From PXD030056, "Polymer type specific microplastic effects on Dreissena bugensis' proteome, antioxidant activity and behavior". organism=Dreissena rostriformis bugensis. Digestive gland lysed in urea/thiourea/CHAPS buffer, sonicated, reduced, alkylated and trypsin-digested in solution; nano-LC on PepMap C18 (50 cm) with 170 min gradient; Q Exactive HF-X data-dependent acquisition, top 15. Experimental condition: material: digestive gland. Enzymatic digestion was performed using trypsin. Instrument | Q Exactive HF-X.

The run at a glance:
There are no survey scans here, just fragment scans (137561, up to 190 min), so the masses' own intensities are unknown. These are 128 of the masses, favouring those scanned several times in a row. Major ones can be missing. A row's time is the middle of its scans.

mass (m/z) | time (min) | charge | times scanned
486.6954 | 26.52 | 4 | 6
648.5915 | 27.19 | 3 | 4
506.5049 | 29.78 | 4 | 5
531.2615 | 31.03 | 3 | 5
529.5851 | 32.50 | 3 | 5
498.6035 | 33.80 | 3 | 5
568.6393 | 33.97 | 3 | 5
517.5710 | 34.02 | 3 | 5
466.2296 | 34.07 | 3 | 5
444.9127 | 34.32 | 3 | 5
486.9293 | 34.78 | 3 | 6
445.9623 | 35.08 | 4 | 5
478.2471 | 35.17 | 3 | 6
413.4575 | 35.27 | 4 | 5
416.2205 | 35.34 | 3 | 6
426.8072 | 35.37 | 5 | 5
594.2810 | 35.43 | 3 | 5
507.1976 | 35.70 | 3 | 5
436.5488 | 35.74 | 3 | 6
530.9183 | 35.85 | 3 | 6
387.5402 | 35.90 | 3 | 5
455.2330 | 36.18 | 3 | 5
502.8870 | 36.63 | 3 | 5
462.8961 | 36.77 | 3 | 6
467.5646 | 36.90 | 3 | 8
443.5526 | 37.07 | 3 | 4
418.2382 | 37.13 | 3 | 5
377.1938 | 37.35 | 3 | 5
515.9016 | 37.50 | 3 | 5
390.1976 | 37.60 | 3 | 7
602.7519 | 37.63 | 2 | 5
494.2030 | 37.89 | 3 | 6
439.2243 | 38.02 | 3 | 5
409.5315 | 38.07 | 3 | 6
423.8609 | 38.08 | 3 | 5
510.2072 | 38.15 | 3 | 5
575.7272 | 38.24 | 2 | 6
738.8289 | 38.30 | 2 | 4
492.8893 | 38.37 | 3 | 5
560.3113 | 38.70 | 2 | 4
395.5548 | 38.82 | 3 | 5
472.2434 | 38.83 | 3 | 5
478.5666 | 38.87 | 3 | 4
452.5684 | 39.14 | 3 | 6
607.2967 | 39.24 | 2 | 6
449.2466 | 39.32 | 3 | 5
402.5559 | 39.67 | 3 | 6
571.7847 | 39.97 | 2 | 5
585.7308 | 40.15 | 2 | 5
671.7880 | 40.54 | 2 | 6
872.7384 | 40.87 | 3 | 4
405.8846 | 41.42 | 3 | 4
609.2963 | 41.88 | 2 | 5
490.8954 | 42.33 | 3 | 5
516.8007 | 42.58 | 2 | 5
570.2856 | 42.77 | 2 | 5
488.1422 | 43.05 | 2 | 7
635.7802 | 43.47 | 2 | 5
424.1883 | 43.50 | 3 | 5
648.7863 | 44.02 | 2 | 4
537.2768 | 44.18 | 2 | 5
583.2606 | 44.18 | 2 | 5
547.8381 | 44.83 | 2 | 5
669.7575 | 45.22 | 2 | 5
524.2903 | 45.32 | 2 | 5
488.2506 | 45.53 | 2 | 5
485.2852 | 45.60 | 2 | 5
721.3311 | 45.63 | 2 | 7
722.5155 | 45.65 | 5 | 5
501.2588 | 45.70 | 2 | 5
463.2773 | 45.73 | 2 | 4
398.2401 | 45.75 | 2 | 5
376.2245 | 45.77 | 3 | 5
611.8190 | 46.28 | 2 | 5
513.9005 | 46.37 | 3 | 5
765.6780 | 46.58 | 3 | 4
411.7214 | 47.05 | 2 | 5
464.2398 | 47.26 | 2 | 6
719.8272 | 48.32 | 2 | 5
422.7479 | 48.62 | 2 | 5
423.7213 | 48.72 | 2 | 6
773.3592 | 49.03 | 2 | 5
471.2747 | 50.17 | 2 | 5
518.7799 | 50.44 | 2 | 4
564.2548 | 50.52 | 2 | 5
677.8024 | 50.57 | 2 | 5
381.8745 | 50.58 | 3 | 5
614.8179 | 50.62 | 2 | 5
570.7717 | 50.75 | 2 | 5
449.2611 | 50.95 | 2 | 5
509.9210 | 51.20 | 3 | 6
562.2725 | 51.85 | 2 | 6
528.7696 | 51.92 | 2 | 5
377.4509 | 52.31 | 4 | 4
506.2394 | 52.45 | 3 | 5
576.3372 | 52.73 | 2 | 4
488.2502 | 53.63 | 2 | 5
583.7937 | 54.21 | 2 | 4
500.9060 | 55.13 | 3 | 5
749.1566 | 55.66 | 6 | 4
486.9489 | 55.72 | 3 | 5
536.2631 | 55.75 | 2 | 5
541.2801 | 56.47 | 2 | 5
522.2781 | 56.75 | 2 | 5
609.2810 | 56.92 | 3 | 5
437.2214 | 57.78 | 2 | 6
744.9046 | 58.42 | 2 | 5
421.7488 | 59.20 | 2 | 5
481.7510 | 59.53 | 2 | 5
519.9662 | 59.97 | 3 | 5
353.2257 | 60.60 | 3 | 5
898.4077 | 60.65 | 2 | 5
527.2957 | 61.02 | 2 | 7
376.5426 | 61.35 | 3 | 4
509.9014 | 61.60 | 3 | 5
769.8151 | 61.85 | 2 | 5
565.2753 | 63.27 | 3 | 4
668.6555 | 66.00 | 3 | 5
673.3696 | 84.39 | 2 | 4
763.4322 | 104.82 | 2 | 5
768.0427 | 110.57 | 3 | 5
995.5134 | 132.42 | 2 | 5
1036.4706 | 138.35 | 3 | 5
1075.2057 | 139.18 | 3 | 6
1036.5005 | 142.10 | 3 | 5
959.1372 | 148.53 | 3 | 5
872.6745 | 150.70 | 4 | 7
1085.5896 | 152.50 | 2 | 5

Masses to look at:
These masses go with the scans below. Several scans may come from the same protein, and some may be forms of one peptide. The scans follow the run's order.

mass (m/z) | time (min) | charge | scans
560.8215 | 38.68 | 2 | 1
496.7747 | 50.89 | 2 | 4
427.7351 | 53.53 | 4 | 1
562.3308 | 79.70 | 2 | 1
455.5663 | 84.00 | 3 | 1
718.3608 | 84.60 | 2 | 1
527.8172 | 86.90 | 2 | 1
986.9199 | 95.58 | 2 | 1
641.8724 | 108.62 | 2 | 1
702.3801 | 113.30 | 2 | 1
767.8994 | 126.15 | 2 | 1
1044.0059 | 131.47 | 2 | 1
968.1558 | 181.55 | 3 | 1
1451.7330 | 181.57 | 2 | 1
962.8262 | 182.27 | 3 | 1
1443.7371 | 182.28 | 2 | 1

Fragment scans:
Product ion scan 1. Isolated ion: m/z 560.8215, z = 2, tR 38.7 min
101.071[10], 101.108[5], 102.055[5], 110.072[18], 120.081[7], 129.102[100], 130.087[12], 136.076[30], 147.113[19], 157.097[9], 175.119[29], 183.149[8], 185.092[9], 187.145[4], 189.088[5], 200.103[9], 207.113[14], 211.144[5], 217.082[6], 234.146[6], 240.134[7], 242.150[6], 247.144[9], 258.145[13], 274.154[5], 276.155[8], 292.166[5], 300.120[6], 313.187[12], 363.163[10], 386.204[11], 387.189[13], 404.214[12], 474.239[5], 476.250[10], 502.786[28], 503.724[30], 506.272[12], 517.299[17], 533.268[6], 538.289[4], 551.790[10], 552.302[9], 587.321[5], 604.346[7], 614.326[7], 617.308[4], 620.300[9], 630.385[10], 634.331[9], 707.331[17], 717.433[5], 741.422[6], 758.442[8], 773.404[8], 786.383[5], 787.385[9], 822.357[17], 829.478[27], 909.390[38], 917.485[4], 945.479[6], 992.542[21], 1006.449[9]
Possible sequences: {"KYAQIIQEK": "99%"}
Source protein: Myosin motor domain-containing protein (DPMN_026642, A0A9D4RDQ0, Dreissena polymorpha)
Identified fragments: 147.113 = y_1 | 276.155 = y_2 | 404.214 = y_3 | 517.299 = y_4 | 630.385 = y_5 | 758.442 = y_6 | 829.478 = y_7 | 992.542 = y_8 | 292.166 = b_2 | 604.346 = b_5 | 717.433 = b_6 | 129.102 = y_1-H2O | 130.087 = y_1-NH3 | 258.145 = y_2-H2O | 386.204 = y_3-H2O | 387.189 = y_3-NH3 | 741.422 = y_6-NH3 | 274.154 = b_2-H2O | 474.239 = b_4-NH3 | 587.321 = b_5-NH3 | 101.108 = a_1 | 313.187 = int AQI | 476.250 = int YAQI | 101.071 = imm Q | 102.055 = imm E | 136.076 = imm Y

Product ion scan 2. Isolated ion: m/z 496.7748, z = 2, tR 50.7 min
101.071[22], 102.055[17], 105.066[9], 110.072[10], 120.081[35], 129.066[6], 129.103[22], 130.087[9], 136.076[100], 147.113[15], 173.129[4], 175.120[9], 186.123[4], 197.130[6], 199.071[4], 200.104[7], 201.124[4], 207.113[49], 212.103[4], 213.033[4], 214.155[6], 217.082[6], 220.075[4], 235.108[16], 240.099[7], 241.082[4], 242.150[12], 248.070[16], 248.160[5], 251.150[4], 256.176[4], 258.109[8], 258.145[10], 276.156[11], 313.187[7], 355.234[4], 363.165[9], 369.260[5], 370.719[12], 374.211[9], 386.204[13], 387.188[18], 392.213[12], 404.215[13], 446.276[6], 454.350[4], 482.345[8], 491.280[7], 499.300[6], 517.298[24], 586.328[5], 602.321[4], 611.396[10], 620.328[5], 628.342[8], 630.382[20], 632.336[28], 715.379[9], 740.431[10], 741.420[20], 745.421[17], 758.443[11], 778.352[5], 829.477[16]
Compared with scan 1, the neutral mass is about 128.09 Da lighter. The peaks in common include that scan's y_1, y_2, y_3, y_4, y_5, y_6 and y_7.
Possible sequences: {"YAQIIQEK": "99%"}
Source protein: Myosin motor domain-containing protein (DPMN_026642, A0A9D4RDQ0, Dreissena polymorpha)
Identified fragments: 147.113 = y_1 | 276.156 = y_2 | 404.215 = y_3 | 517.298 = y_4 | 630.382 = y_5 | 758.443 = y_6 | 829.477 = y_7 | 235.108 = b_2 | 363.165 = b_3 | 129.103 = y_1-H2O | 130.087 = y_1-NH3 | 258.145 = y_2-H2O | 386.204 = y_3-H2O | 387.188 = y_3-NH3 | 740.431 = y_6-H2O | 741.420 = y_6-NH3 | 370.719 = y_6-H2O²⁺ | 207.113 = a_2 | 200.104 = int AQ | 214.155 = int QI-CO | 240.099 = int QE-H2O | 242.150 = int QI | 258.109 = int QE | 313.187 = int AQI | 355.234 = int QII | 101.071 = imm Q | 102.055 = imm E | 136.076 = imm Y

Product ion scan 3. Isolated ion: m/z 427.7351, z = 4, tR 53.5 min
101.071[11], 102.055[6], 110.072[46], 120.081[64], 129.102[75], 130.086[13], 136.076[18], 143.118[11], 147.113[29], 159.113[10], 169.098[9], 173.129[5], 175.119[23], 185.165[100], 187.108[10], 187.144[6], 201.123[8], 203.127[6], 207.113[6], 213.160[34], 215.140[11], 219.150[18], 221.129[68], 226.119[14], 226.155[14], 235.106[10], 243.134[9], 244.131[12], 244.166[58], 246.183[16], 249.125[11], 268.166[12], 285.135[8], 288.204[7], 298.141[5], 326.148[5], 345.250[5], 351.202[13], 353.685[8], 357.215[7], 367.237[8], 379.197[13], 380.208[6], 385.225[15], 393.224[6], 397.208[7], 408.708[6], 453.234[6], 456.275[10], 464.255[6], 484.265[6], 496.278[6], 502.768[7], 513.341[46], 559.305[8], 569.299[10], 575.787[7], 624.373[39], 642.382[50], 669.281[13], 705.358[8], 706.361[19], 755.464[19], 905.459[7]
Possible sequences: {"TFVDKLVAQHSTHPK": "99%"}
Source protein: Myosin motor domain-containing protein (DPMN_026642, A0A9D4RDQ0, Dreissena polymorpha)
Identified fragments: 147.113 = y_1 | 244.166 = y_2 | 569.299 = y_5 | 706.361 = y_6 | 353.685 = y_6²⁺ | 905.459 = y_8 | 453.234 = y_8²⁺ | 502.768 = y_9²⁺ | 559.305 = y_10²⁺ | 249.125 = b_2 | 129.102 = y_1-H2O | 130.086 = y_1-NH3 | 226.155 = y_2-H2O | 408.708 = y_7-H2O²⁺ | 221.129 = a_2 | 326.148 = int HST | 357.215 = int DKL | 101.071 = imm Q | 110.072 = imm H | 120.081 = imm F

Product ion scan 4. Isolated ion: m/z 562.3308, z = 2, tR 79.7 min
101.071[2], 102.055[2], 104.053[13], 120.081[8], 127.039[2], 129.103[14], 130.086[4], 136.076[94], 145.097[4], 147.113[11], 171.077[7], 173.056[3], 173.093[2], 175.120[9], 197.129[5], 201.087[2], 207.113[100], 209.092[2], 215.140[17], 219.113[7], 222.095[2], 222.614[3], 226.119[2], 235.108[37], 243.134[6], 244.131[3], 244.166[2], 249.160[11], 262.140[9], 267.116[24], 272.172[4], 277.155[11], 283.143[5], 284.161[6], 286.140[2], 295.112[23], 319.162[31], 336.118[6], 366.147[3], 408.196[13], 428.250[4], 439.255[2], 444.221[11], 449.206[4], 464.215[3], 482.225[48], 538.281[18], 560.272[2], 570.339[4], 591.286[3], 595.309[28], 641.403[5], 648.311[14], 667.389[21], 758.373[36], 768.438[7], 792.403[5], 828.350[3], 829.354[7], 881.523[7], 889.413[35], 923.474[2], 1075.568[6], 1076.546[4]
Possible sequences: {"EILTPNAIPR": "75%"}
Source protein: Myosin motor domain-containing protein (DPMN_026642, A0A9D4RDQ0, Dreissena polymorpha), if the peptide is right
Identified fragments: 175.120 = y_1 | 272.172 = y_2 | 570.339 = y_5 | 667.389 = y_6 | 768.438 = y_7 | 881.523 = y_8 | 243.134 = b_2 | 277.155 = y_5-NH3²⁺ | 439.255 = b_4-H2O | 102.055 = a_1 | 215.140 = a_2

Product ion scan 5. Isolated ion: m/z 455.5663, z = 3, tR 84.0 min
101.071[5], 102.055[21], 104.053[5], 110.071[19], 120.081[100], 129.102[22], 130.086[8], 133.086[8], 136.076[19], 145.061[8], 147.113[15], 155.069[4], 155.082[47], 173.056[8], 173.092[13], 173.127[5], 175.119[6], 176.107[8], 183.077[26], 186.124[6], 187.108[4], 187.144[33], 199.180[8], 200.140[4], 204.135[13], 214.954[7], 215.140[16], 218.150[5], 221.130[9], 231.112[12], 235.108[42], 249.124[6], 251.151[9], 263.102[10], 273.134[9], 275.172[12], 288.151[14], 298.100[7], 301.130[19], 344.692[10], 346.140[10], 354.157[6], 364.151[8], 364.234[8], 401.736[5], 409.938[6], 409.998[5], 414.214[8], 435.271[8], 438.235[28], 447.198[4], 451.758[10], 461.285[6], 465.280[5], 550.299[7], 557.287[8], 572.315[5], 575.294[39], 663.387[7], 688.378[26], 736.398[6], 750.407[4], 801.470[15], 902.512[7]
Possible sequences: {"EADFTLIHYAGK": "99%"}
Source protein: Myosin motor domain-containing protein (DPMN_026642, A0A9D4RDQ0, Dreissena polymorpha)
Identified fragments: 147.113 = y_1 | 204.135 = y_2 | 275.172 = y_3 | 438.235 = y_4 | 575.294 = y_5 | 288.151 = y_5²⁺ | 688.378 = y_6 | 344.692 = y_6²⁺ | 801.470 = y_7 | 902.512 = y_8 | 451.758 = y_8²⁺ | 129.102 = y_1-H2O | 130.086 = y_1-NH3 | 186.124 = y_2-H2O | 187.108 = y_2-NH3 | 183.077 = b_2-H2O | 298.100 = b_3-H2O | 102.055 = a_1 | 173.092 = a_2 | 187.144 = int TL-CO | 215.140 = int TL | 221.130 = int FT-CO | 231.112 = int FT-H2O | 235.108 = int YA | 249.124 = int FT | 251.151 = int IH | 263.102 = int DF | 273.134 = int HY-CO | 301.130 = int HY | 346.140 = int DFT-H2O | 364.151 = int DFT | 364.234 = int LIH | 414.214 = int IHY | 465.280 = int TLIH | 110.071 = imm H | 120.081 = imm F | 136.076 = imm Y

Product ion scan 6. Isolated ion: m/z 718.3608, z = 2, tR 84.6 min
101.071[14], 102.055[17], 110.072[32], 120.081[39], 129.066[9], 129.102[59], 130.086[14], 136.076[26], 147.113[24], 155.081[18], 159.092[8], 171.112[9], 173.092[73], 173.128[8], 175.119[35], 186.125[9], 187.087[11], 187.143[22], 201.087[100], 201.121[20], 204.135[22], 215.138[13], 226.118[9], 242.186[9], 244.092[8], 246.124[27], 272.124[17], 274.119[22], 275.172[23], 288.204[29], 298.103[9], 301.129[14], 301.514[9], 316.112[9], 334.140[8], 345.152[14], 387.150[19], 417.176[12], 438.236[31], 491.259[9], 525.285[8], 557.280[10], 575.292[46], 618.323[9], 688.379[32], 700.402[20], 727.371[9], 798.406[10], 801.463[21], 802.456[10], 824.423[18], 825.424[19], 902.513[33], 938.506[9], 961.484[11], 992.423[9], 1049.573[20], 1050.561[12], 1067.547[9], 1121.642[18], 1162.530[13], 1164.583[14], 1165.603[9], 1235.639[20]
Compared with scan 5, this peptide measures about 71.03 Da heavier. Recurring here: that scan's y_1, y_2, y_3, y_4, y_5, y_6, y_7 and y_8.
Possible sequences: {"AEADFTLIHYAGK": "99%"}
Source protein: Myosin motor domain-containing protein (DPMN_026642, A0A9D4RDQ0, Dreissena polymorpha)
Identified fragments: 147.113 = y_1 | 204.135 = y_2 | 275.172 = y_3 | 438.236 = y_4 | 575.292 = y_5 | 688.379 = y_6 | 801.463 = y_7 | 902.513 = y_8 | 1049.573 = y_9 | 525.285 = y_9²⁺ | 1164.583 = y_10 | 1235.639 = y_11 | 618.323 = y_11²⁺ | 201.087 = b_2 | 272.124 = b_3 | 387.150 = b_4 | 129.102 = y_1-H2O | 130.086 = y_1-NH3 | 186.125 = y_2-H2O | 173.092 = a_2 | 101.071 = int AG-CO | 129.066 = int AG | 187.143 = int TL-CO | 215.138 = int TL | 298.103 = int EAD-H2O | 301.129 = int HY | 316.112 = int EAD | 334.140 = int ADF | 102.055 = imm E | 110.072 = imm H | 120.081 = imm F | 136.076 = imm Y

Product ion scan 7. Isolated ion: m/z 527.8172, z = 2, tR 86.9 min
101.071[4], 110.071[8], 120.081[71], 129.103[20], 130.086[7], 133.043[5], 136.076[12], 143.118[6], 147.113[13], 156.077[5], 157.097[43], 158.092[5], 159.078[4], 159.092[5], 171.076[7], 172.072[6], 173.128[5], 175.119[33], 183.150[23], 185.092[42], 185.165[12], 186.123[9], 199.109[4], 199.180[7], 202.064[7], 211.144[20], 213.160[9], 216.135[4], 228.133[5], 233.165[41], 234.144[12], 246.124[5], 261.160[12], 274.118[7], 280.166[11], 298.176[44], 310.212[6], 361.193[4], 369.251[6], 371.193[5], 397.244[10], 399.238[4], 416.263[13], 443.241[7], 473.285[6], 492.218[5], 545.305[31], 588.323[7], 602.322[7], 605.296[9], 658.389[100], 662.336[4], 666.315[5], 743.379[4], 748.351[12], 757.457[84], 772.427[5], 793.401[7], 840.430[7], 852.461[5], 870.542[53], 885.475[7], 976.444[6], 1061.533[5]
Possible sequences: {"SPLVLEQLR": "99%"}
Source protein: Myosin motor domain-containing protein (DPMN_026642, A0A9D4RDQ0, Dreissena polymorpha)
Identified fragments: 175.119 = y_1 | 416.263 = y_3 | 545.305 = y_4 | 658.389 = y_5 | 757.457 = y_6 | 870.542 = y_7 | 185.092 = b_2 | 298.176 = b_3 | 397.244 = b_4 | 158.092 = y_1-NH3 | 399.238 = y_3-NH3 | 280.166 = b_3-H2O | 157.097 = a_2 | 369.251 = a_4 | 183.150 = int PL-CO | 185.165 = int LV-CO | 211.144 = int PL | 213.160 = int LV | 310.212 = int PLV | 371.193 = int LEQ | 101.071 = imm Q

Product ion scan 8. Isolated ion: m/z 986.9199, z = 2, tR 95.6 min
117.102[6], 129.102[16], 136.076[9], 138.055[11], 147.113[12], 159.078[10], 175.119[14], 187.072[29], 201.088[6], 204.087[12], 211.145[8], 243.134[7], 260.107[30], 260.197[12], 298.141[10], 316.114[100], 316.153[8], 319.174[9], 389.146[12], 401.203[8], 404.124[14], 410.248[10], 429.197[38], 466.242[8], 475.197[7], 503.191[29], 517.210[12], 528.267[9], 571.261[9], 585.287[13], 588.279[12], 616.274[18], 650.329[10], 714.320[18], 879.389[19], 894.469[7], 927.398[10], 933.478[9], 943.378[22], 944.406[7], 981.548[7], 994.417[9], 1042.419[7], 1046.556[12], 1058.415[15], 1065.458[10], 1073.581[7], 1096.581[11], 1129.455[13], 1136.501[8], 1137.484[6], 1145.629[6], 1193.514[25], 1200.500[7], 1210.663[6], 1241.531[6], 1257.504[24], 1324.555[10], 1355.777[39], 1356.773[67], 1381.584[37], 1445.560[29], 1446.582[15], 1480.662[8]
Possible sequences: {"DAEIVGMGAADGGDTM(+15.99)FGSR": "99%"}
Source protein: Myosin motor domain-containing protein (DPMN_026642, A0A9D4RDQ0, Dreissena polymorpha)
Identified fragments: 175.119 = y_1 | 319.174 = y_3 | 466.242 = y_4 | 714.320 = y_6 | 943.378 = y_9 | 1058.415 = y_10 | 1129.455 = y_11 | 1200.500 = y_12 | 1257.504 = y_13 | 1445.560 = y_15 | 187.072 = b_2 | 316.114 = b_3 | 429.197 = b_4 | 528.267 = b_5 | 585.287 = b_6 | 650.329 = y_6-CH4SO | 879.389 = y_9-CH4SO | 994.417 = y_10-CH4SO | 1065.458 = y_11-CH4SO | 1136.501 = y_12-CH4SO | 1193.514 = y_13-CH4SO | 1324.555 = y_14-CH4SO | 1381.584 = y_15-CH4SO | 1241.531 = b_14-H2O | 159.078 = a_2 | 401.203 = a_4
Further peaks fit a co-eluting peptide: VC(+57.02)ENIPIVLC(+57.02)GNKVDIK, charge 2, m/z 986.02; its peaks: 147.113 = y_1 | 260.107 = b_2 | 260.197 = y_2 | 389.146 = b_3 | 503.191 = b_4 | 616.274 = b_5 | 933.478 = y_8 | 1145.629 = y_10 | 1355.777 = y_12

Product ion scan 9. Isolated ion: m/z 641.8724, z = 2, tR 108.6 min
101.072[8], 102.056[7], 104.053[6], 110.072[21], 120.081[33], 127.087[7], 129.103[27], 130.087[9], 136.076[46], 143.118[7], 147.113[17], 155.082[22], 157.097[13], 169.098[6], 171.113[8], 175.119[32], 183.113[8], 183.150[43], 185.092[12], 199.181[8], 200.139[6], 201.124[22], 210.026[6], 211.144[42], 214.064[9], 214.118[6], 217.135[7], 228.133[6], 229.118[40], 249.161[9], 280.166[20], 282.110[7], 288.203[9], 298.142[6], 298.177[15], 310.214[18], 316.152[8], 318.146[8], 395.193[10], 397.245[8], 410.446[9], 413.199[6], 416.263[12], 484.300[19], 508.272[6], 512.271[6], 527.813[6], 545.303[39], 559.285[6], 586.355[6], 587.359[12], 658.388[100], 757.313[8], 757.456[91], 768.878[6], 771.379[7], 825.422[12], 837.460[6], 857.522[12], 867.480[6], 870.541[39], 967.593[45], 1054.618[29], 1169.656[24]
Compared with scan 7, the neutral mass is about 228.11 Da heavier. The peaks in common include scan 7's y_1, y_3, y_4, y_5, y_6 and y_7. Moved by the same mass: that scan's b_2 to 413.199 (b_4 here).
Possible sequences: {"IDSPLVLEQLR": "99%"}
Source protein: Myosin motor domain-containing protein (DPMN_026642, A0A9D4RDQ0, Dreissena polymorpha)
Identified fragments: 175.119 = y_1 | 288.203 = y_2 | 416.263 = y_3 | 545.303 = y_4 | 658.388 = y_5 | 757.456 = y_6 | 870.541 = y_7 | 967.593 = y_8 | 484.300 = y_8²⁺ | 1054.618 = y_9 | 527.813 = y_9²⁺ | 1169.656 = y_10 | 229.118 = b_2 | 316.152 = b_3 | 413.199 = b_4 | 867.480 = b_8 | 298.142 = b_3-H2O | 395.193 = b_4-H2O | 508.272 = b_5-H2O | 201.124 = a_2 | 157.097 = int SP-CO | 183.150 = int PL-CO | 185.092 = int SP | 211.144 = int PL | 280.166 = int SPL-H2O | 298.177 = int SPL | 310.214 = int PLV | 397.245 = int SPLV | 101.072 = imm Q | 102.056 = imm E

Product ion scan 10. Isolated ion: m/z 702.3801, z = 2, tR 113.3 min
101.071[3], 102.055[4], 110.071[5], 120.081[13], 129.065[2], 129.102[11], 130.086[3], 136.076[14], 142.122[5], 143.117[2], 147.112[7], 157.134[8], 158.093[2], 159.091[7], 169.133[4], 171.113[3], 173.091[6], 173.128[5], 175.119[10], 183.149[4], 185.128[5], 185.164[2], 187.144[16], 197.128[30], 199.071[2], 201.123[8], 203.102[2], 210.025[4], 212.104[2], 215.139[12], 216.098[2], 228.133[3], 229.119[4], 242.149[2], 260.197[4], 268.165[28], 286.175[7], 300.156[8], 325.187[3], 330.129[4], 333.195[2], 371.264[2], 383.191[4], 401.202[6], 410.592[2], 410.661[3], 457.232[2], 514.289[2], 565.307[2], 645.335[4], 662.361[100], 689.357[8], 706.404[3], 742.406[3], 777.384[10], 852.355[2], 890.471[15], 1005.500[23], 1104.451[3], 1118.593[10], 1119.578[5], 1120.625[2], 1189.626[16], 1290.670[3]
Possible sequences: {"ITALDLDPNLYR": "99%"}
Source protein: Myosin motor domain-containing protein (DPMN_026642, A0A9D4RDQ0, Dreissena polymorpha)
Identified fragments: 175.119 = y_1 | 565.307 = y_4 | 662.361 = y_5 | 777.384 = y_6 | 890.471 = y_7 | 1005.500 = y_8 | 1118.593 = y_9 | 1189.626 = y_10 | 1290.670 = y_11 | 215.139 = b_2 | 286.175 = b_3 | 514.289 = b_5 | 742.406 = b_7 | 158.093 = y_1-NH3 | 645.335 = y_5-NH3 | 197.128 = b_2-H2O | 268.165 = b_3-H2O | 187.144 = a_2 | 157.134 = int AL-CO | 173.091 = int TA | 185.128 = int AL | 201.123 = int LD-CO | 212.104 = int PN | 228.133 = int NL | 229.119 = int LD | 300.156 = int ALD | 325.187 = int PNL | 401.202 = int TALD | 457.232 = int LDLD | 136.076 = imm Y

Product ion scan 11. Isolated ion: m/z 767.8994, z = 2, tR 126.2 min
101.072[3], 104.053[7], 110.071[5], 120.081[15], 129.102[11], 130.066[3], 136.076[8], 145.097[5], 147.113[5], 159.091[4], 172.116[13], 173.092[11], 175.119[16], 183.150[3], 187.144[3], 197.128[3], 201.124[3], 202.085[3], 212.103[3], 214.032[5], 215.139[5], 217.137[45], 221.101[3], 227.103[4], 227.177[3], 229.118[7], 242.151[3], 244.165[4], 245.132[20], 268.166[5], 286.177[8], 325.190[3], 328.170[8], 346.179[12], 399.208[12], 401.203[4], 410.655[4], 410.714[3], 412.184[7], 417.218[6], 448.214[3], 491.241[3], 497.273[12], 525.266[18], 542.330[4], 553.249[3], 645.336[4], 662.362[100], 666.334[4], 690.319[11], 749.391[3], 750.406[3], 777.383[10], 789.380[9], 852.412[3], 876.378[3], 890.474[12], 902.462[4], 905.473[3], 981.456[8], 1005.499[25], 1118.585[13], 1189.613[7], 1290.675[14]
Relative to scan 10, the neutral mass is about 131.04 Da heavier. Recurring here: that scan's y_1, y_5, y_6, y_7, y_8, y_9, y_10 and y_11. Moved by the same mass: that scan's b_2 to 346.179 (b_3 here), b_3 to 417.218 (b_4 here).
Possible sequences: {"MITALDLDPNLYR": "99%"}
Source protein: Myosin motor domain-containing protein (DPMN_026642, A0A9D4RDQ0, Dreissena polymorpha)
Identified fragments: 175.119 = y_1 | 662.362 = y_5 | 777.383 = y_6 | 890.474 = y_7 | 1005.499 = y_8 | 1118.585 = y_9 | 1189.613 = y_10 | 1290.675 = y_11 | 245.132 = b_2 | 346.179 = b_3 | 417.218 = b_4 | 328.170 = b_3-H2O | 399.208 = b_4-H2O | 217.137 = a_2 | 145.097 = int TA-CO | 173.092 = int TA | 187.144 = int IT-CO | 197.128 = int IT-H2O | 201.124 = int LD-CO | 212.103 = int PN | 215.139 = int IT | 229.118 = int LD | 268.166 = int ITA-H2O | 286.177 = int ITA | 401.203 = int TALD | 104.053 = imm M | 136.076 = imm Y

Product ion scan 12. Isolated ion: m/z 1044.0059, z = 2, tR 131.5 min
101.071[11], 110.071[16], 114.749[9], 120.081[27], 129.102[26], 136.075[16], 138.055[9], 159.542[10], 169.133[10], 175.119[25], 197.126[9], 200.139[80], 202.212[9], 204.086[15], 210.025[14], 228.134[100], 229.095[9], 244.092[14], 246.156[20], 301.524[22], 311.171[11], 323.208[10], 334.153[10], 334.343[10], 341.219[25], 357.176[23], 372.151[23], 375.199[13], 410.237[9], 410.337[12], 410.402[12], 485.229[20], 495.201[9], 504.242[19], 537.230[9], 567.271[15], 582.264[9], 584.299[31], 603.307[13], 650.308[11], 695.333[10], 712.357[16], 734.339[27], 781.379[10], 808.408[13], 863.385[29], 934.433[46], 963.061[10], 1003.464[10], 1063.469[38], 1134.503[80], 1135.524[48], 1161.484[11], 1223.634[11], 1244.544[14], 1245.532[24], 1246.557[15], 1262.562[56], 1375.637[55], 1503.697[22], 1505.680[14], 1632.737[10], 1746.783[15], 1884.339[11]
Possible sequences: {"NILNEQLQAEAEMVEEAR": "99%"}
Source protein: Myosin motor domain-containing protein (DPMN_026642, A0A9D4RDQ0, Dreissena polymorpha)
Identified fragments: 175.119 = y_1 | 246.156 = y_2 | 375.199 = y_3 | 504.242 = y_4 | 603.307 = y_5 | 734.339 = y_6 | 863.385 = y_7 | 934.433 = y_8 | 1063.469 = y_9 | 1134.503 = y_10 | 1262.562 = y_11 | 1375.637 = y_12 | 1503.697 = y_13 | 1632.737 = y_14 | 1746.783 = y_15 | 228.134 = b_2 | 341.219 = b_3 | 584.299 = b_5 | 712.357 = b_6 | 1244.544 = y_11-H2O | 1245.532 = y_11-NH3 | 323.208 = b_3-H2O | 567.271 = b_5-NH3 | 695.333 = b_6-NH3 | 808.408 = b_7-NH3 | 200.139 = a_2 | 244.092 = int NE | 357.176 = int LNE | 372.151 = int NEQ | 485.229 = int LNEQ | 101.071 = imm Q

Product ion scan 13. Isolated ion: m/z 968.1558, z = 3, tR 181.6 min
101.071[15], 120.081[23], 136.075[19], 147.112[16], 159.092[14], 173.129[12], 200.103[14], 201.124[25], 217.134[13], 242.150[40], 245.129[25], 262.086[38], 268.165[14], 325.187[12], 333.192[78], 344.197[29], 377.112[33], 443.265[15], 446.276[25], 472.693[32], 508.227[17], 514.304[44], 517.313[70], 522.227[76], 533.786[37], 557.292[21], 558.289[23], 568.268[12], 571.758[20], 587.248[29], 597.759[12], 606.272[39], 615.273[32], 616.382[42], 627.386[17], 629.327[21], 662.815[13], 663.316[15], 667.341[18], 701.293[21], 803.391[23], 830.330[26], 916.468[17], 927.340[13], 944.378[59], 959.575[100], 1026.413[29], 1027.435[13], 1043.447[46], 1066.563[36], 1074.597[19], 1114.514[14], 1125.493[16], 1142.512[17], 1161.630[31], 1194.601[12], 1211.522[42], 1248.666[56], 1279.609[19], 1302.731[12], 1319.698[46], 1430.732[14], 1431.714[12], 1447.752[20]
Possible sequences: {"NM(+15.99)DPLNENVVSLLQASSDPFVVAIWK": "99%"}
Source protein: Myosin motor domain-containing protein (DPMN_026642, A0A9D4RDQ0, Dreissena polymorpha)
Identified fragments: 147.112 = y_1 | 333.192 = y_2 | 446.276 = y_3 | 517.313 = y_4 | 616.382 = y_5 | 959.575 = y_8 | 1074.597 = y_9 | 1161.630 = y_10 | 1248.666 = y_11 | 1319.698 = y_12 | 1447.752 = y_13 | 262.086 = b_2 | 377.112 = b_3 | 587.248 = b_5 | 701.293 = b_6 | 830.330 = b_7 | 944.378 = b_8 | 1043.447 = b_9 | 1142.512 = b_10 | 1430.732 = y_13-NH3 | 927.340 = b_8-NH3 | 1026.413 = b_9-NH3 | 1125.493 = b_10-NH3 | 1114.514 = a_10 | 173.129 = int SL-CO | 200.103 = int QA | 201.124 = int SL | 217.134 = int PF-CO | 242.150 = int LQ | 245.129 = int PF | 325.187 = int PLN | 344.197 = int PFV | 443.265 = int PFVV | 514.304 = int PFVVA | 627.386 = int PFVVAI | 667.341 = int PLNENV | 101.071 = imm Q | 120.081 = imm F | 159.092 = imm W

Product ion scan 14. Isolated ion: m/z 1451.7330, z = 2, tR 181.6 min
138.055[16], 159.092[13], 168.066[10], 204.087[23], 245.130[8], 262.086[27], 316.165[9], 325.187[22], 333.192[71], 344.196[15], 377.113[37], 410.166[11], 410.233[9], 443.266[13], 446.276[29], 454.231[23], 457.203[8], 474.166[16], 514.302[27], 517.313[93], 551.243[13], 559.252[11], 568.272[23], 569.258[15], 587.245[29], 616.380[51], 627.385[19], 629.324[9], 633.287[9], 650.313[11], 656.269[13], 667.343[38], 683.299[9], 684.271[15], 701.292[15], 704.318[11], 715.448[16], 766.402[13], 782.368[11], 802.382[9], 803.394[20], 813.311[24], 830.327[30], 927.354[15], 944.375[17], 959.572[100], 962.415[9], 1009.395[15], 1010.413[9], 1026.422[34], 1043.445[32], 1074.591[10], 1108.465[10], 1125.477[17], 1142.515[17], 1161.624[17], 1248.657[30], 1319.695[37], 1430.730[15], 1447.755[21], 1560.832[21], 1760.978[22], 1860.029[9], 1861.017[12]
The same neutral mass as scan 13, in a different charge state and at about the same time. Shared peaks include scan 13's y_4, y_5, y_8, y_9, y_10, y_11, y_12 and y_13.
Possible sequences: {"NM(+15.99)DPLNENVVSLLQASSDPFVVAIWK": "99%"}
Source protein: Myosin motor domain-containing protein (DPMN_026642, A0A9D4RDQ0, Dreissena polymorpha)
Identified fragments: 333.192 = y_2 | 446.276 = y_3 | 517.313 = y_4 | 616.380 = y_5 | 715.448 = y_6 | 959.572 = y_8 | 1074.591 = y_9 | 1161.624 = y_10 | 1248.657 = y_11 | 1319.695 = y_12 | 1447.755 = y_13 | 1560.832 = y_14 | 1760.978 = y_16 | 1860.029 = y_17 | 262.086 = b_2 | 377.113 = b_3 | 474.166 = b_4 | 587.245 = b_5 | 701.292 = b_6 | 830.327 = b_7 | 944.375 = b_8 | 1043.445 = b_9 | 1142.515 = b_10 | 316.165 = y_2-NH3 | 1430.730 = y_13-NH3 | 410.166 = b_4-CH4SO | 684.271 = b_6-NH3 | 813.311 = b_7-NH3 | 927.354 = b_8-NH3 | 1026.422 = b_9-NH3 | 1125.477 = b_10-NH3 | 559.252 = a_5 | 245.130 = int PF | 325.187 = int PLN | 344.196 = int PFV | 443.266 = int PFVV | 454.231 = int PLNE | 457.203 = int NENV | 514.302 = int PFVVA | 568.272 = int PLNEN | 627.385 = int PFVVAI | 667.343 = int PLNENV | 159.092 = imm W | 1861.017 = y_17 13C

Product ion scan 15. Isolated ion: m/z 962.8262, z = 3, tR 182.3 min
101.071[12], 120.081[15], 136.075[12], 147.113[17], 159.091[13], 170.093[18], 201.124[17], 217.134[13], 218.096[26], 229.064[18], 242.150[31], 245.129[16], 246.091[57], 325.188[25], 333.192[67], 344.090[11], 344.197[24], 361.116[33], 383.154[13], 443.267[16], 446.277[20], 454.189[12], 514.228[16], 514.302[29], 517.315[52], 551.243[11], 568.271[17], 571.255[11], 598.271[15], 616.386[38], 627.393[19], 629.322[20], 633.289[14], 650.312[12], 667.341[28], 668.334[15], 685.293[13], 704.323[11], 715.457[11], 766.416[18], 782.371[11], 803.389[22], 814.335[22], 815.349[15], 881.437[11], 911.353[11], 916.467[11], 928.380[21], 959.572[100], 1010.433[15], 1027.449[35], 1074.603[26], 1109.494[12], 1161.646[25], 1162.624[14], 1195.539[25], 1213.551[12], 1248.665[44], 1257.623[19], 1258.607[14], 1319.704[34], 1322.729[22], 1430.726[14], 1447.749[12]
Relative to scan 13, the neutral mass is about 15.99 Da lighter. The peaks in common include scan 13's y_4, y_5, y_8, y_9, y_10, y_11, y_12 and y_13. Moved by the same mass: scan 13's b_2 to 246.091, b_3 to 361.116, b_5 to 571.255, b_6 to 685.293, b_7 to 814.335.
Possible sequences: {"NMDPLNENVVSLLQASSDPFVVAIWK": "99%"}
Source protein: Myosin motor domain-containing protein (DPMN_026642, A0A9D4RDQ0, Dreissena polymorpha)
Identified fragments: 147.113 = y_1 | 333.192 = y_2 | 446.277 = y_3 | 517.315 = y_4 | 616.386 = y_5 | 715.457 = y_6 | 959.572 = y_8 | 1074.603 = y_9 | 1161.646 = y_10 | 1248.665 = y_11 | 1319.704 = y_12 | 1447.749 = y_13 | 246.091 = b_2 | 361.116 = b_3 | 571.255 = b_5 | 685.293 = b_6 | 814.335 = b_7 | 928.380 = b_8 | 1027.449 = b_9 | 1213.551 = b_11 | 1430.726 = y_13-NH3 | 229.064 = b_2-NH3 | 344.090 = b_3-NH3 | 911.353 = b_8-NH3 | 1010.433 = b_9-NH3 | 1109.494 = b_10-NH3 | 1195.539 = b_11-H2O | 218.096 = a_2 | 201.124 = int SL | 217.134 = int PF-CO | 242.150 = int LQ | 245.129 = int PF | 325.188 = int PLN | 344.197 = int PFV | 443.267 = int PFVV | 514.302 = int PFVVA | 568.271 = int PLNEN | 667.341 = int PLNENV | 101.071 = imm Q | 120.081 = imm F | 159.091 = imm W

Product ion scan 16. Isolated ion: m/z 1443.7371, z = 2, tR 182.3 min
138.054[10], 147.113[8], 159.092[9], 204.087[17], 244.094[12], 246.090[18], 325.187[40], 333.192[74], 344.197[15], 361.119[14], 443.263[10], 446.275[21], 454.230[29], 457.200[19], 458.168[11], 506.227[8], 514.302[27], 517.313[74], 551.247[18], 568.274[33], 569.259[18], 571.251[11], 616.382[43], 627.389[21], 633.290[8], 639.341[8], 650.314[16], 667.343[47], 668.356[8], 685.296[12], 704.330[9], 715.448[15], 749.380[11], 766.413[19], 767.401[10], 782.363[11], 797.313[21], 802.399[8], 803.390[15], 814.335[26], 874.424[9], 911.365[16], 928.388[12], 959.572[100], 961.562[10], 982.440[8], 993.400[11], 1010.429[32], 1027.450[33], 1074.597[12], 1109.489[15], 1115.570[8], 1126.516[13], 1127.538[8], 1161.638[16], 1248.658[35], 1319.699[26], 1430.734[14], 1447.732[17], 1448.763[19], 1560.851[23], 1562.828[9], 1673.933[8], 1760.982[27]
Same neutral mass as scan 15, in a different charge state and at about the same time. The peaks in common include scan 15's y_4, y_5, y_6, y_8, y_9, y_10, y_11 and y_12.
Possible sequences: {"NMDPLNENVVSLLQASSDPFVVAIWK": "99%"}
Source protein: Myosin motor domain-containing protein (DPMN_026642, A0A9D4RDQ0, Dreissena polymorpha)
Identified fragments: 147.113 = y_1 | 333.192 = y_2 | 446.275 = y_3 | 517.313 = y_4 | 616.382 = y_5 | 715.448 = y_6 | 959.572 = y_8 | 1074.597 = y_9 | 1161.638 = y_10 | 1248.658 = y_11 | 1319.699 = y_12 | 1560.851 = y_14 | 1673.933 = y_15 | 246.090 = b_2 | 361.119 = b_3 | 458.168 = b_4 | 571.251 = b_5 | 685.296 = b_6 | 814.335 = b_7 | 928.388 = b_8 | 1027.450 = b_9 | 1126.516 = b_10 | 1430.734 = y_13-NH3 | 797.313 = b_7-NH3 | 911.365 = b_8-NH3 | 1010.429 = b_9-NH3 | 1109.489 = b_10-NH3 | 244.094 = int NE | 325.187 = int PLN | 344.197 = int PFV | 443.263 = int PFVV | 454.230 = int PLNE | 457.200 = int NENV | 514.302 = int PFVVA | 568.274 = int PLNEN | 627.389 = int PFVVAI | 667.343 = int PLNENV | 159.092 = imm W

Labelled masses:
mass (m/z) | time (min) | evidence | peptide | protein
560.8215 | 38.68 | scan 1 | KYAQIIQEK | Myosin motor domain-containing protein (A0A9D4RDQ0)
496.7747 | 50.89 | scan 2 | YAQIIQEK | Myosin motor domain-containing protein (A0A9D4RDQ0)
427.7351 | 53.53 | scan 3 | TFVDKLVAQHSTHPK | Myosin motor domain-containing protein (A0A9D4RDQ0)
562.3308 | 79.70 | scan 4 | EILTPNAIPR (uncertain) | Myosin motor domain-containing protein (A0A9D4RDQ0), if the peptide is right
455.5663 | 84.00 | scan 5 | EADFTLIHYAGK | Myosin motor domain-containing protein (A0A9D4RDQ0)
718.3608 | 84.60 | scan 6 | AEADFTLIHYAGK | Myosin motor domain-containing protein (A0A9D4RDQ0)
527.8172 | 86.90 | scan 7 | SPLVLEQLR | Myosin motor domain-containing protein (A0A9D4RDQ0)
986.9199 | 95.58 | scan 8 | DAEIVGMGAADGGDTM(+15.99)FGSR | Myosin motor domain-containing protein (A0A9D4RDQ0)
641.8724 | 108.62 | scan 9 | IDSPLVLEQLR | Myosin motor domain-containing protein (A0A9D4RDQ0)
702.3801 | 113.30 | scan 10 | ITALDLDPNLYR | Myosin motor domain-containing protein (A0A9D4RDQ0)
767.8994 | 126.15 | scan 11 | MITALDLDPNLYR | Myosin motor domain-containing protein (A0A9D4RDQ0)
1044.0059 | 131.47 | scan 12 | NILNEQLQAEAEMVEEAR | Myosin motor domain-containing protein (A0A9D4RDQ0)
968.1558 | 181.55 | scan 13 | NM(+15.99)DPLNENVVSLLQASSDPFVVAIWK | Myosin motor domain-containing protein (A0A9D4RDQ0)
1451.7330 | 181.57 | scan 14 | NM(+15.99)DPLNENVVSLLQASSDPFVVAIWK | Myosin motor domain-containing protein (A0A9D4RDQ0)
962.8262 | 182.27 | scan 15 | NMDPLNENVVSLLQASSDPFVVAIWK | Myosin motor domain-containing protein (A0A9D4RDQ0)
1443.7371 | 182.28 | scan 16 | NMDPLNENVVSLLQASSDPFVVAIWK | Myosin motor domain-containing protein (A0A9D4RDQ0)

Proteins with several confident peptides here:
- Scans 1, 2, 3, 5, 6, 7, 8, 9, 10, 11, 12, 13, 14, 15 and 16: 12 peptides of Myosin motor domain-containing protein (DPMN_026642, A0A9D4RDQ0, Dreissena polymorpha). These scans cover residues 446-460, 468-480, 492-537, 583-593, 643-655 and 774-800 of its 1856 residues. Scan 4 may belong here too.